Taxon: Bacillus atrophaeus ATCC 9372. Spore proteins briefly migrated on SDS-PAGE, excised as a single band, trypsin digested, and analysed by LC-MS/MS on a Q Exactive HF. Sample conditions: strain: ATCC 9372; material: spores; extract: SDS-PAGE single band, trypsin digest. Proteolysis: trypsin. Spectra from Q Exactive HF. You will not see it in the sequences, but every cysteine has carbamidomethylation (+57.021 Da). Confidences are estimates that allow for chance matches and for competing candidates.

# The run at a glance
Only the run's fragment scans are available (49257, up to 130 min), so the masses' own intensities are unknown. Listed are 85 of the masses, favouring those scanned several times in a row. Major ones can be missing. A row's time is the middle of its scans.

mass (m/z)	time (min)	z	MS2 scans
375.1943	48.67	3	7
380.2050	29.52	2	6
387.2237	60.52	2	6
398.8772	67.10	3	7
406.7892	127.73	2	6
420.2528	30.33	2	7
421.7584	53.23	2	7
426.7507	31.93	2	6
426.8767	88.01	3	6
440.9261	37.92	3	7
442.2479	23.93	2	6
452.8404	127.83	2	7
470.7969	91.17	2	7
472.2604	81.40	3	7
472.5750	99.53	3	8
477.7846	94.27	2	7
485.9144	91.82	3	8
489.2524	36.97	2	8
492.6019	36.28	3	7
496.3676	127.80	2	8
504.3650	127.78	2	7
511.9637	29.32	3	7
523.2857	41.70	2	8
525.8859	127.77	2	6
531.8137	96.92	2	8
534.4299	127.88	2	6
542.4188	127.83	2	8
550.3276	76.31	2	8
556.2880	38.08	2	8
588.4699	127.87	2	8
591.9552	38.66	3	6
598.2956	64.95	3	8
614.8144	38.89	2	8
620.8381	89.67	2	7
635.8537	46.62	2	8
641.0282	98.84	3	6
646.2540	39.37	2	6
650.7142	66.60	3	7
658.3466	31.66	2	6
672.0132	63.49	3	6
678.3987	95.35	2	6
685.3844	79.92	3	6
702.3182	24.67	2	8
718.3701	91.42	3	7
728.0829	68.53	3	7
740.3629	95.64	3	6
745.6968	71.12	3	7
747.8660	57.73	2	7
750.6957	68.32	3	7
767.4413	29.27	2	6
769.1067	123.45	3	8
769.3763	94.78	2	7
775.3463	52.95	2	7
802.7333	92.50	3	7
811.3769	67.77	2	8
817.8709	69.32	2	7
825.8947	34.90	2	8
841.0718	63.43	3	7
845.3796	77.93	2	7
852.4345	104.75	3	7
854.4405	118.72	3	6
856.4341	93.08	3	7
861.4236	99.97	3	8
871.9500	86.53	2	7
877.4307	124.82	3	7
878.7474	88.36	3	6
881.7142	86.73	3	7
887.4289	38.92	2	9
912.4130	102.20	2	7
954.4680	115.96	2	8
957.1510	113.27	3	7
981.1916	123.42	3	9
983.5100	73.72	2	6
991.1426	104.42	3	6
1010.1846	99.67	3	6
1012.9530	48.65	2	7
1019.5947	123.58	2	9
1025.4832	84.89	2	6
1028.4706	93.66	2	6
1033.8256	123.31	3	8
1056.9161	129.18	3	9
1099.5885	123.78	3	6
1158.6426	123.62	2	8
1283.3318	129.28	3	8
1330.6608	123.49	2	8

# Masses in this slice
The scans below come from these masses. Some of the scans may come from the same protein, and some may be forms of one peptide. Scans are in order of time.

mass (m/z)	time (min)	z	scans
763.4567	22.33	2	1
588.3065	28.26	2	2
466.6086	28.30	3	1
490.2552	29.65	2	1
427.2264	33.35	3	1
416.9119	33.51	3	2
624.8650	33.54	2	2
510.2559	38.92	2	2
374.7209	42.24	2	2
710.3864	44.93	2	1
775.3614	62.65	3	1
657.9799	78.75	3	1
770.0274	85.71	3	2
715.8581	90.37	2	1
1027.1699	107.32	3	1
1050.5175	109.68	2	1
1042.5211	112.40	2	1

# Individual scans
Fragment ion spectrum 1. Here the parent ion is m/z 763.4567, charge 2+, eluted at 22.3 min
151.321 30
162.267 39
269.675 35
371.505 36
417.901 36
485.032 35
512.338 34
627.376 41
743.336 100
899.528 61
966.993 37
Call: KIAEGKPAKDVLTR
Est. probability: 60%
Competing matches: none in contention
Assignments: b6 at 627.376, y8 at 899.528

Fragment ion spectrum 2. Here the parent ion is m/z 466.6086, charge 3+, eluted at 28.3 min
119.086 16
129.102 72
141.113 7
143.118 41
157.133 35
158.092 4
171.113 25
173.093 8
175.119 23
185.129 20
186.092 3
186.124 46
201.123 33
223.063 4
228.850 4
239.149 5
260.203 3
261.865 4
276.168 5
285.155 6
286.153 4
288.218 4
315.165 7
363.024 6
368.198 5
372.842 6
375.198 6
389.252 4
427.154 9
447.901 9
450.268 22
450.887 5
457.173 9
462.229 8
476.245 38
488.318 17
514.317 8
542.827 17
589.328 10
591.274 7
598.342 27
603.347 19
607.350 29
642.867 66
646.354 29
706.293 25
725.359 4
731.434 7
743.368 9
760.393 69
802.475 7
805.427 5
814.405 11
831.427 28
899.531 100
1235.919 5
Call: IAEGKPAKDVLTR
Est. probability: 99%
Competing matches: none in contention
Assignments: a2 at 157.133, y1-NH3 at 158.092, y1 at 175.119, b2 at 185.129, y3-H2O^2+ at 186.124, y2 at 276.168, int EGK at 315.165, y3 at 389.252, y8^2+ at 450.268, y4 at 488.318, y9^2+ at 514.317, y10^2+ at 542.827, y11-H2O^2+ at 598.342, y5 at 603.347, y11^2+ at 607.350, y12^2+ at 642.867, y6 at 731.434, y7 at 802.475, y8 at 899.531
Probably co-isolated: VANGLTAER (2+, m/z 465.75): b2 at 171.113, b3 at 285.155, y3 at 375.198, y4 at 476.245, y5 at 589.328, y6 at 646.354, y7 at 760.393, y8 at 831.427

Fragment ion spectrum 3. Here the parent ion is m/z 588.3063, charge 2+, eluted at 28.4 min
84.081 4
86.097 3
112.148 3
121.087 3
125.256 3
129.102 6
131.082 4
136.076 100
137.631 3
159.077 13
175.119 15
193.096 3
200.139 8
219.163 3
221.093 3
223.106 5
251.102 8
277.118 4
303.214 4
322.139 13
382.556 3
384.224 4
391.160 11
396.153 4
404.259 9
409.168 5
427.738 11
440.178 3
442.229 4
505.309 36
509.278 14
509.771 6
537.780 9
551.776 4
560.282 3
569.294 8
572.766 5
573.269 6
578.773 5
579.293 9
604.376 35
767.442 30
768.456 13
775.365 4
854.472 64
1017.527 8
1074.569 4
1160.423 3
Call: TGYSYVTTKR
Est. probability: 99%
Competing matches: none in contention
Assignments: imm(K-NH3) at 84.081, a2 at 131.082, imm(Y) at 136.076, b2 at 159.077, y1 at 175.119, int GY-CO at 193.096, int GY at 221.093, int YS-CO at 223.106, int YS at 251.102, y2 at 303.214, b3 at 322.139, y6^2+ at 384.224, b4-H2O at 391.160, y3 at 404.259, b4 at 409.168, y7^2+ at 427.738, y4 at 505.309, y8^2+ at 509.278, y9^2+ at 537.780, prec-H2O^2+ at 579.293, y5 at 604.376, y6 at 767.442, y7 at 854.472, y8 at 1017.527, y9 at 1074.569

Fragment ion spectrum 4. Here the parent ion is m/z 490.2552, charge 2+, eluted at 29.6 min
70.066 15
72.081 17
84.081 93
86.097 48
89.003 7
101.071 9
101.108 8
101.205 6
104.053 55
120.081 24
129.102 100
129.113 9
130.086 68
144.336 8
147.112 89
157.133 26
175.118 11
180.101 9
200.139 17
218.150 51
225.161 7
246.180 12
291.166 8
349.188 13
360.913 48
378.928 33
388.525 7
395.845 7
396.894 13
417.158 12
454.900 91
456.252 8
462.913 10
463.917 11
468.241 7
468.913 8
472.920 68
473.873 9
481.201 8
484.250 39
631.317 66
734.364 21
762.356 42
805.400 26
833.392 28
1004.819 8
Call: RTPEFMAK
Est. probability: 99%
Competing matches: none in contention
Assignments: imm(P) at 70.066, imm(K-NH3) at 84.081, imm(K) at 101.108, imm(M) at 104.053, imm(F) at 120.081, y1-H2O at 129.102, a1 at 129.113, y1-NH3 at 130.086, y1 at 147.112, y2-H2O at 200.139, y2 at 218.150, y3 at 349.188, a4 at 456.252, b4 at 484.250, b5 at 631.317, a6 at 734.364, b6 at 762.356, a7 at 805.400, b7 at 833.392

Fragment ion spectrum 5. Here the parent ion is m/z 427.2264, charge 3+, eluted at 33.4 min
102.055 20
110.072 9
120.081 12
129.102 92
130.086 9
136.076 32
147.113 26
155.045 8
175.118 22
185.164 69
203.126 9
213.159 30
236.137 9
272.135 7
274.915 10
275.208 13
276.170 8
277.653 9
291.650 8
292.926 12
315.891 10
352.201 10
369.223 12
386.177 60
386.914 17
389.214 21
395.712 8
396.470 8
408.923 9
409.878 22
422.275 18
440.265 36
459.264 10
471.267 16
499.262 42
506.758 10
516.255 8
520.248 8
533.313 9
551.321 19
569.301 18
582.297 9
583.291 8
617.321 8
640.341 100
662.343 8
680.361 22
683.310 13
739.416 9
Call: DRNLTEEFKK
Est. probability: 99%
Competing matches: none in contention
Assignments: imm(E) at 102.055, imm(F) at 120.081, y1-H2O at 129.102, y1-NH3 at 130.086, y1 at 147.113, y3-NH3^2+ at 203.126, b2 at 272.135, y2 at 275.208, b5-H2O^2+ at 291.650, b3 at 386.177, y3 at 422.275, a4 at 471.267, b4 at 499.262, y4-H2O at 533.313, y4 at 551.321, b5-H2O at 582.297, y5 at 680.361
Probably co-isolated: IVAEAPPR (2+, m/z 426.75): y1 at 175.118, b2 at 213.159, y3 at 369.223, y4 at 440.265, y5 at 569.301, y6 at 640.341

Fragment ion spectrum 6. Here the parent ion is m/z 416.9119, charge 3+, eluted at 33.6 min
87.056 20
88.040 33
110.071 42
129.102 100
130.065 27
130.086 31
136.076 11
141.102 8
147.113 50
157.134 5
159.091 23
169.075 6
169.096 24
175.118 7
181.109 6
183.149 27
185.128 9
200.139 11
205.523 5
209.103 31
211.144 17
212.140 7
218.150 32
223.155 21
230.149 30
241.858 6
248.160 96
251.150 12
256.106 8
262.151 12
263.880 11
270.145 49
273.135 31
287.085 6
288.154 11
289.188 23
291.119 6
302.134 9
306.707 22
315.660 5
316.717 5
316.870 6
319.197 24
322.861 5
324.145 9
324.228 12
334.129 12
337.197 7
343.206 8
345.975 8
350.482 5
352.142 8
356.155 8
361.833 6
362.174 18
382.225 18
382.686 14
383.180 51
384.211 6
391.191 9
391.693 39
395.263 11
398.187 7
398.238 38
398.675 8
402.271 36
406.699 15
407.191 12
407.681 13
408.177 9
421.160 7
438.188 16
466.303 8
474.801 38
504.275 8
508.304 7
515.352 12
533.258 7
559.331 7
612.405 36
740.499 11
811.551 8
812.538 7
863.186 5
Call: NWHAKPILAAK
Est. probability: 99%
Competing matches: none in contention
Assignments: a1 at 87.056, imm(H) at 110.071, y1-H2O at 129.102, y1-NH3 at 130.086, y1 at 147.113, imm(W) at 159.091, y2-H2O at 200.139, y2 at 218.150, a2 at 273.135, y3 at 289.188, y6^2+ at 306.707, y9^3+ at 316.870, int PIL at 324.228, int HAK at 337.197, int PILA at 395.263, y4 at 402.271, b3-NH3 at 421.160, b3 at 438.188, int PILAA at 466.303, y9^2+ at 474.801, y5 at 515.352, y10-NH3^2+ at 559.331, y6 at 612.405, y7 at 740.499, y8 at 811.551

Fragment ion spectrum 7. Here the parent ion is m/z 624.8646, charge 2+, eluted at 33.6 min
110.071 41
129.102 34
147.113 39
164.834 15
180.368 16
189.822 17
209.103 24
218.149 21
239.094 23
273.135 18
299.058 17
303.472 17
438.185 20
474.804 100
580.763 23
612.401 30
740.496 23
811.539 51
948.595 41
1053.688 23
The same neutral mass as scan 6, at another charge and at about the same time. The peaks in common include scan 6's b3, y1, y2, y6, y7, y8 and y9^2+.
Call: NWHAKPILAAK
Est. probability: 99%
Competing matches: none in contention
Assignments: imm(H) at 110.071, y1-H2O at 129.102, y1 at 147.113, int HA at 209.103, y2 at 218.149, a2 at 273.135, b3 at 438.185, y9^2+ at 474.804, y6 at 612.401, y7 at 740.496, y8 at 811.539, y9 at 948.595

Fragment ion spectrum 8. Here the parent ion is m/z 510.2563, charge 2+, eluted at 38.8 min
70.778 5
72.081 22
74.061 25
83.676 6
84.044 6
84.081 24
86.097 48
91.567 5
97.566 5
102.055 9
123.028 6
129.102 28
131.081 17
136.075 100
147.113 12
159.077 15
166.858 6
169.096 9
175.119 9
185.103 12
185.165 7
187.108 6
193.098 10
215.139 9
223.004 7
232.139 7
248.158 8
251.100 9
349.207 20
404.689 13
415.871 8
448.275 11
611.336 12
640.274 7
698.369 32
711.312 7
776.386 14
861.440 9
Compared with scan 3, the neutral mass is about 156.10 Da lighter. Shared peaks include scan 3's b2. Shifted by that mass: that scan's y2 to 147.113 (y1 here), y3 to 248.158 (y2 here), y4 to 349.207 (y3 here), y5 to 448.275 (y4 here), y6 to 611.336 (y5 here).
Call: TGYSYVTTK
Est. probability: 99%
Competing matches: none in contention
Assignments: imm(V) at 72.081, a1 at 74.061, imm(K-NH3) at 84.081, y1-H2O at 129.102, a2 at 131.081, imm(Y) at 136.075, y1 at 147.113, b2 at 159.077, y2 at 248.158, int YS at 251.100, y3 at 349.207, y4 at 448.275, y5 at 611.336, y6 at 698.369, y7 at 861.440

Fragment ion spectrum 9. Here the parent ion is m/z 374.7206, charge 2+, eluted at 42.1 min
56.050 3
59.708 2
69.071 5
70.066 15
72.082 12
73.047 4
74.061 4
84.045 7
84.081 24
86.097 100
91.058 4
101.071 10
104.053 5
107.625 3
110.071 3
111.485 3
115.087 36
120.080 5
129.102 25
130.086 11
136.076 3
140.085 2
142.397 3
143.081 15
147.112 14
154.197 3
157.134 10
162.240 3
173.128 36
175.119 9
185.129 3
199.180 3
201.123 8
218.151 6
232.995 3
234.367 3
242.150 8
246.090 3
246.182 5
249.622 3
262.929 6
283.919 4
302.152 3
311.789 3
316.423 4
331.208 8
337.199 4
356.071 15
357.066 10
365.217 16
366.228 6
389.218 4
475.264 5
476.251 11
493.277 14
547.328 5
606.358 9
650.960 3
Call: AAIQFAK
Est. probability: 99%
Competing matches: none in contention
Assignments: imm(Q-NH3) at 84.045, imm(K-NH3) at 84.081, imm(L/I) at 86.097, imm(Q) at 101.071, a2 at 115.087, imm(F) at 120.080, y1-H2O at 129.102, y1-NH3 at 130.086, b2 at 143.081, y1 at 147.112, int AI-CO at 157.134, int AI at 185.129, y2-NH3 at 201.123, y2 at 218.151, int IQ at 242.150, y3 at 365.217, int IQF at 389.218, y4-H2O at 475.264, y4-NH3 at 476.251, y4 at 493.277, y5 at 606.358

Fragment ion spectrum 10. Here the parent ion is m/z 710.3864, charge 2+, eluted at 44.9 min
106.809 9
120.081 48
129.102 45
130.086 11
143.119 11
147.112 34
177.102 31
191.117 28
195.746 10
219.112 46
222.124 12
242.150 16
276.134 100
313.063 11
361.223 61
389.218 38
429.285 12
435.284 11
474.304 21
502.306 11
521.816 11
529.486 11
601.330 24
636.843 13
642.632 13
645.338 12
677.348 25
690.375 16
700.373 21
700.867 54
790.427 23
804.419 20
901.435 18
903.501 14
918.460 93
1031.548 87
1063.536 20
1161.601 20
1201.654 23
Call: FAGLINNTDQAKK
Est. probability: 99%
Competing matches: none in contention
Assignments: imm(F) at 120.081, y1-H2O at 129.102, y1-NH3 at 130.086, y1 at 147.112, a2 at 191.117, b2 at 219.112, int AGL at 242.150, b3 at 276.134, a4 at 361.223, b4 at 389.218, y4 at 474.304, b5 at 502.306, y11^2+ at 601.330, y12^2+ at 636.843, y6 at 690.375, y7 at 804.419, y8-NH3 at 901.435, y8 at 918.460, y9 at 1031.548, y11 at 1201.654

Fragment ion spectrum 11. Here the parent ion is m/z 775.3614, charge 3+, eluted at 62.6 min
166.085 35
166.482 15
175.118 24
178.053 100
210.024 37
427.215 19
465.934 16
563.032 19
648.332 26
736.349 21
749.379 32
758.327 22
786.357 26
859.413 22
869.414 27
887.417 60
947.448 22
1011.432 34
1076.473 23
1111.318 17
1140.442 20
Call: ALDRDSQTPSLEDM[+15.9949]TSSAIDR
Est. probability: 90%
Competing matches: none in contention
Assignments: y1 at 175.118, int PSLE at 427.215, y6 at 648.332, y7 at 749.379, b8-H2O at 869.414, b8 at 887.417, y9 at 1011.432

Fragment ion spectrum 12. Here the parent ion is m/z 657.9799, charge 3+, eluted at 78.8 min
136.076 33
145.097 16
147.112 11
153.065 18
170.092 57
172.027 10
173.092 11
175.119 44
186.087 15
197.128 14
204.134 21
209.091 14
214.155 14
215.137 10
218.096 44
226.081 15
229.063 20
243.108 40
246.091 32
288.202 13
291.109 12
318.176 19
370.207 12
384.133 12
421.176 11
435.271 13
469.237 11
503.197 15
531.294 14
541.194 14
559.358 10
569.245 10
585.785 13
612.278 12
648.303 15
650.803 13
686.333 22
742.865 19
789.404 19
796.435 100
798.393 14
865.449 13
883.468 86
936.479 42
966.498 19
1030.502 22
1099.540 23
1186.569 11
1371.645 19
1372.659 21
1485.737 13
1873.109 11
Call: NMNQIANSYFDDKINGK
Est. probability: 99%
Competing matches: none in contention
Assignments: imm(Y) at 136.076, y1 at 147.112, y2 at 204.134, a2 at 218.096, b2-NH3 at 229.063, b2 at 246.091, y3 at 318.176, int YFDD at 541.194, y5 at 559.358, y11^2+ at 650.803, y12^2+ at 686.333, y13^2+ at 742.865, y7 at 789.404, y14-NH3^2+ at 798.393, y8 at 936.479, y9 at 1099.540, y10 at 1186.569, y12 at 1371.645, y12 isotope at 1372.659

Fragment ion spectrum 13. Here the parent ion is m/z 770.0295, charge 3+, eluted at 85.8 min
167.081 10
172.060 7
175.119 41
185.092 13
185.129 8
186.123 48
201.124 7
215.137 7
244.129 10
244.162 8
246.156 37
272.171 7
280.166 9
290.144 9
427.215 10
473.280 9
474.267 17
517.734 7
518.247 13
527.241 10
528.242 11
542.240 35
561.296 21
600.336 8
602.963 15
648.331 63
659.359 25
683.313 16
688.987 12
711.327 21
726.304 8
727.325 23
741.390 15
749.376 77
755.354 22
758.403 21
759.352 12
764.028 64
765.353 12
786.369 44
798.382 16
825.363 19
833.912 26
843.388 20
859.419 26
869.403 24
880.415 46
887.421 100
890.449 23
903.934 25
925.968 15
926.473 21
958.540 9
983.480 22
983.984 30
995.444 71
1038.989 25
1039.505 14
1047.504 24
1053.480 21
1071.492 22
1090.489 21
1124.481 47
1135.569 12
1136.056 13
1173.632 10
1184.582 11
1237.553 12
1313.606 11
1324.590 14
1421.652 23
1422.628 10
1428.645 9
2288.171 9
Against scan 11, this peptide measures about 16.00 Da lighter. Shared peaks include scan 11's b8, y1, y6 and y7. Moved by the same mass: that scan's y9 to 995.444.
Call: ALDRDSQTPSLEDMTSSAIDR
Est. probability: 99%
Competing matches: none in contention
Assignments: int PS-H2O at 167.081, y1 at 175.119, int PS at 185.092, b2 at 185.129, int SL at 201.124, y2 at 290.144, int PSLE at 427.215, y4 at 474.267, b10-H2O^2+ at 527.241, int PSLED at 542.240, y5 at 561.296, y6 at 648.331, y13^2+ at 711.327, y7 at 749.376, prec-H2O^3+ at 764.028, b7 at 786.369, a8 at 859.419, y16^2+ at 869.403, y8 at 880.415, b8 at 887.421, y9 at 995.444, b10-H2O at 1053.480, b10 at 1071.492, y10 at 1124.481, b11 at 1184.582, y11 at 1237.553, b12 at 1313.606, y12 at 1324.590, y13 at 1421.652, b13 at 1428.645

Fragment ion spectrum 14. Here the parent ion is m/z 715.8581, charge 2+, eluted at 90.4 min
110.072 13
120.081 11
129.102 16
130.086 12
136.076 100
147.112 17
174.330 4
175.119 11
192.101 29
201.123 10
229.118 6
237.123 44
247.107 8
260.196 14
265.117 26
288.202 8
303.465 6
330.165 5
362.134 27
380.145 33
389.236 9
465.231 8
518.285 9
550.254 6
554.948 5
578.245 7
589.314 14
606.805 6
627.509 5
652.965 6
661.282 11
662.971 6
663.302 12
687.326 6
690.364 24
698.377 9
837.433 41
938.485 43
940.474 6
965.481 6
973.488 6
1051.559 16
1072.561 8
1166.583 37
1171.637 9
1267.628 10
Call: YTDLTFTAEEIK
Est. probability: 99%
Competing matches: none in contention
Assignments: imm(F) at 120.081, y1-H2O at 129.102, y1-NH3 at 130.086, imm(Y) at 136.076, y1 at 147.112, int DL-CO at 201.123, int DL at 229.118, a2 at 237.123, b2-H2O at 247.107, y2 at 260.196, b2 at 265.117, int TDL at 330.165, b3-H2O at 362.134, b3 at 380.145, y3 at 389.236, y4 at 518.285, y5 at 589.314, y6 at 690.364, y7 at 837.433, y8 at 938.485, y9 at 1051.559, y10 at 1166.583, y11 at 1267.628

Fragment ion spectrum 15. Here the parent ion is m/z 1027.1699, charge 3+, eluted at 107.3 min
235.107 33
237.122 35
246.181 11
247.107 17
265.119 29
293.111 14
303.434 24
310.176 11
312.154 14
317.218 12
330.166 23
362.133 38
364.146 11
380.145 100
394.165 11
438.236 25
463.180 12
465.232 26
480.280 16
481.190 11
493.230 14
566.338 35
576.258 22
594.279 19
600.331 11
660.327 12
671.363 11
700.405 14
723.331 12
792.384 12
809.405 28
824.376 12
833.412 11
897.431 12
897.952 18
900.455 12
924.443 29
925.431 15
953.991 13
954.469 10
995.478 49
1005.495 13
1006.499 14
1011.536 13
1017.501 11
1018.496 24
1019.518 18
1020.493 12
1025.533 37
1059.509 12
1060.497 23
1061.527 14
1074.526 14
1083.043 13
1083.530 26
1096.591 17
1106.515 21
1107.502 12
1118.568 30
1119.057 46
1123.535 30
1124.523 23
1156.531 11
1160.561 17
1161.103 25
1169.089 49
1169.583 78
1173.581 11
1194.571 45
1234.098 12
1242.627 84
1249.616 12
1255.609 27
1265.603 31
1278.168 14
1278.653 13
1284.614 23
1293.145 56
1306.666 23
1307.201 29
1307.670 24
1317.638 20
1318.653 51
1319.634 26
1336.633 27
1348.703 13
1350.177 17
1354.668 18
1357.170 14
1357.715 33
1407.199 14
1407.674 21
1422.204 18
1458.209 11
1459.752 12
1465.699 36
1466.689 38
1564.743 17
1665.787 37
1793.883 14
Call: YTDLTFTAEEIKTVEAAAQADQDKGAYK selected as M+2
Est. probability: 99%
Competing matches: none in contention
Assignments: int AY at 235.107, a2 at 237.122, b2-H2O at 247.107, b2 at 265.119, y2 at 310.176, int TDL-H2O at 312.154, int TDL at 330.166, b3-H2O at 362.133, b3 at 380.145, y4 at 438.236, a4 at 465.232, b4 at 493.230, y5 at 566.338, b5-H2O at 576.258, b5 at 594.279, y13-NH3^2+ at 660.327, b6-H2O at 723.331, y7-NH3 at 792.384, y7 at 809.405, b7-H2O at 824.376, y16^2+ at 833.412, b16-H2O^2+ at 897.952, y8 at 924.443, y18^2+ at 953.991, y9 at 995.478, prec-H2O^3+ at 1020.493, y20-NH3^2+ at 1074.526, y20^2+ at 1083.043, y10-NH3 at 1106.515, y21^2+ at 1118.568, y10 at 1123.535, y22-NH3^2+ at 1160.561, y22^2+ at 1169.089, y22^2+ isotope at 1169.583, y11 at 1194.571, y23-NH3^2+ at 1234.098, y23^2+ at 1242.627, y12 at 1265.603, b11 at 1284.614, y24^2+ at 1293.145, y13-H2O at 1318.653, y13-NH3 at 1319.634, y13 at 1336.633, y26^2+ at 1407.199, y14 at 1465.699, y15 at 1564.743, y16 at 1665.787, y17 at 1793.883

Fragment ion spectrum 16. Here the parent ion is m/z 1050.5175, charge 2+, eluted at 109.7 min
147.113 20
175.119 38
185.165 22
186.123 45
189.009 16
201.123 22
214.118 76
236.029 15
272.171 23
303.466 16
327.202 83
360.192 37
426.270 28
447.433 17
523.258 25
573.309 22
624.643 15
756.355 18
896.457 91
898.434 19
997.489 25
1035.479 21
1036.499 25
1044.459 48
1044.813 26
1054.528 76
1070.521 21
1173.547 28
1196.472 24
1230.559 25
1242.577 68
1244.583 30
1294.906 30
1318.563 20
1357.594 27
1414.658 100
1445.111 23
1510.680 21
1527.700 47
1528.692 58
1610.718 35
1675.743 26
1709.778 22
Call: NVIVM[+15.9949]IGDGMGTPYINAYR
Est. probability: 99%
Competing matches: none in contention
Assignments: y1 at 175.119, a2 at 186.123, b2 at 214.118, b3 at 327.202, int IVM[+15.9949] at 360.192, b4 at 426.270, y4 at 523.258, b5 at 573.309, y7 at 896.457, b9-NH3 at 898.434, y9 at 1054.528, y11 at 1242.577, y12 at 1357.594, y13 at 1414.658, y14-NH3 at 1510.680, y14 at 1527.700, y14 isotope at 1528.692

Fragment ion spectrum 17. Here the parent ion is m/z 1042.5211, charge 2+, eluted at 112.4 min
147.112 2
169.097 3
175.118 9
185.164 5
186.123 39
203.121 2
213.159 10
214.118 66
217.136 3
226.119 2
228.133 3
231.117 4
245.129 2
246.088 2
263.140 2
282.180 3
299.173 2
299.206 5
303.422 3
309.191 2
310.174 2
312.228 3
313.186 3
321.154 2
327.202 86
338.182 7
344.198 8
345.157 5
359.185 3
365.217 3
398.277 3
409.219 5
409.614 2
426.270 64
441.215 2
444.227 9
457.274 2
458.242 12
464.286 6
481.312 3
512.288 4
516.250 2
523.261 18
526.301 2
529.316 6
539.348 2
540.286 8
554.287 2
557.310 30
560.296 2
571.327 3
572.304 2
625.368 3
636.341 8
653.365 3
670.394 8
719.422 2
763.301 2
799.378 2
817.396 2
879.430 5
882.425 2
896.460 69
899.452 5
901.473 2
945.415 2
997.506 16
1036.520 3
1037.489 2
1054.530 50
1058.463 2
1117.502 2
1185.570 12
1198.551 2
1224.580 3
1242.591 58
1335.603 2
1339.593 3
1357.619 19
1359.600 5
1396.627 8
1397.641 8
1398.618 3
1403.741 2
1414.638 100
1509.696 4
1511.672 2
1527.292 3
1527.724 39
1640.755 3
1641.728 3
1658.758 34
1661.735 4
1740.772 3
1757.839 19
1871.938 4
Against scan 16, this peptide measures about 15.99 Da lighter. Recurring here: scan 16's y1, y4, y7, y9, y11, y12, y13 and y14. Moved by the same mass: scan 16's b5 to 557.310.
Call: NVIVMIGDGMGTPYINAYR
Est. probability: 99%
Competing matches: none in contention
Assignments: y1 at 175.118, int VI-CO at 185.164, a2 at 186.123, int VM-CO at 203.121, int VI at 213.159, b2 at 214.118, int MI-CO at 217.136, int IN at 228.133, int VM at 231.117, int MI at 245.129, int GMG at 246.088, int INA at 299.173, a3 at 299.206, b3-H2O at 309.191, b3-NH3 at 310.174, int VIV at 312.228, y2-NH3 at 321.154, b3 at 327.202, y2 at 338.182, int IVM at 344.198, a4 at 398.277, y3 at 409.219, b4 at 426.270, y4 at 523.261, a5 at 529.316, b5-NH3 at 540.286, b5 at 557.310, y5 at 636.341, b6-NH3 at 653.365, b6 at 670.394, y7 at 896.460, y8 at 997.506, y9-H2O at 1036.520, y9 at 1054.530, y10 at 1185.570, y11-H2O at 1224.580, y11 at 1242.591, y12 at 1357.619, y13-H2O at 1396.627, y13-H2O isotope at 1397.641, y13 at 1414.638, y14 at 1527.724, y15-H2O at 1640.755, y15-NH3 at 1641.728, y15 at 1658.758, y16 at 1757.839

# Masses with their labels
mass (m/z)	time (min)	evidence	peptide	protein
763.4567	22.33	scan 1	KIAEGKPAKDVLTR (uncertain)	Alkaline phosphatase 4 (A0ABM5LUH3), if the peptide is right
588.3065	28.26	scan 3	TGYSYVTTKR	Alkaline phosphatase 4 (A0ABM5LUH3)
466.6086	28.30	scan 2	IAEGKPAKDVLTR	Alkaline phosphatase 4 (A0ABM5LUH3)
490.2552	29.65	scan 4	RTPEFMAK	Alkaline phosphatase 4 (A0ABM5LUH3)
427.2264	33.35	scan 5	DRNLTEEFKK	Alkaline phosphatase 4 (A0ABM5LUH3)
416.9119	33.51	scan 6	NWHAKPILAAK	Alkaline phosphatase 4 (A0ABM5LUH3)
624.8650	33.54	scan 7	NWHAKPILAAK	Alkaline phosphatase 4 (A0ABM5LUH3)
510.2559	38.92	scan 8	TGYSYVTTK	Alkaline phosphatase 4 (A0ABM5LUH3)
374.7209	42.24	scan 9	AAIQFAK	Alkaline phosphatase 4 (A0ABM5LUH3)
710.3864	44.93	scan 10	FAGLINNTDQAKK	Alkaline phosphatase 4 (A0ABM5LUH3)
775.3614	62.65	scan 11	ALDRDSQTPSLEDM[+15.9949]TSSAIDR	Alkaline phosphatase 4 (A0ABM5LUH3)
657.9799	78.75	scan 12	NMNQIANSYFDDKINGK	Alkaline phosphatase 4 (A0ABM5LUH3)
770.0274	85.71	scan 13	ALDRDSQTPSLEDMTSSAIDR	Alkaline phosphatase 4 (A0ABM5LUH3)
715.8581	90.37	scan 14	YTDLTFTAEEIK	Alkaline phosphatase 4 (A0ABM5LUH3)
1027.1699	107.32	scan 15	YTDLTFTAEEIKTVEAAAQADQDKGAYK selected as M+2	Alkaline phosphatase 4 (A0ABM5LUH3)
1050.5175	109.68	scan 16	NVIVM[+15.9949]IGDGMGTPYINAYR	Alkaline phosphatase 4 (A0ABM5LUH3)
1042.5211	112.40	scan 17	NVIVMIGDGMGTPYINAYR	Alkaline phosphatase 4 (A0ABM5LUH3)

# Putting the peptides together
- Scans 2, 3, 4, 5, 6, 7, 8, 9, 10, 11, 12, 13, 14, 15, 16 and 17: 13 peptides of Alkaline phosphatase 4 (BATR1942_02305, A0ABM5LUH3). These scans cover residues 48-66, 171-187, 205-224, 246-266, 308-314, 341-359, 361-401 and 437-449 of its 458 residues. Scan 1 may belong here too.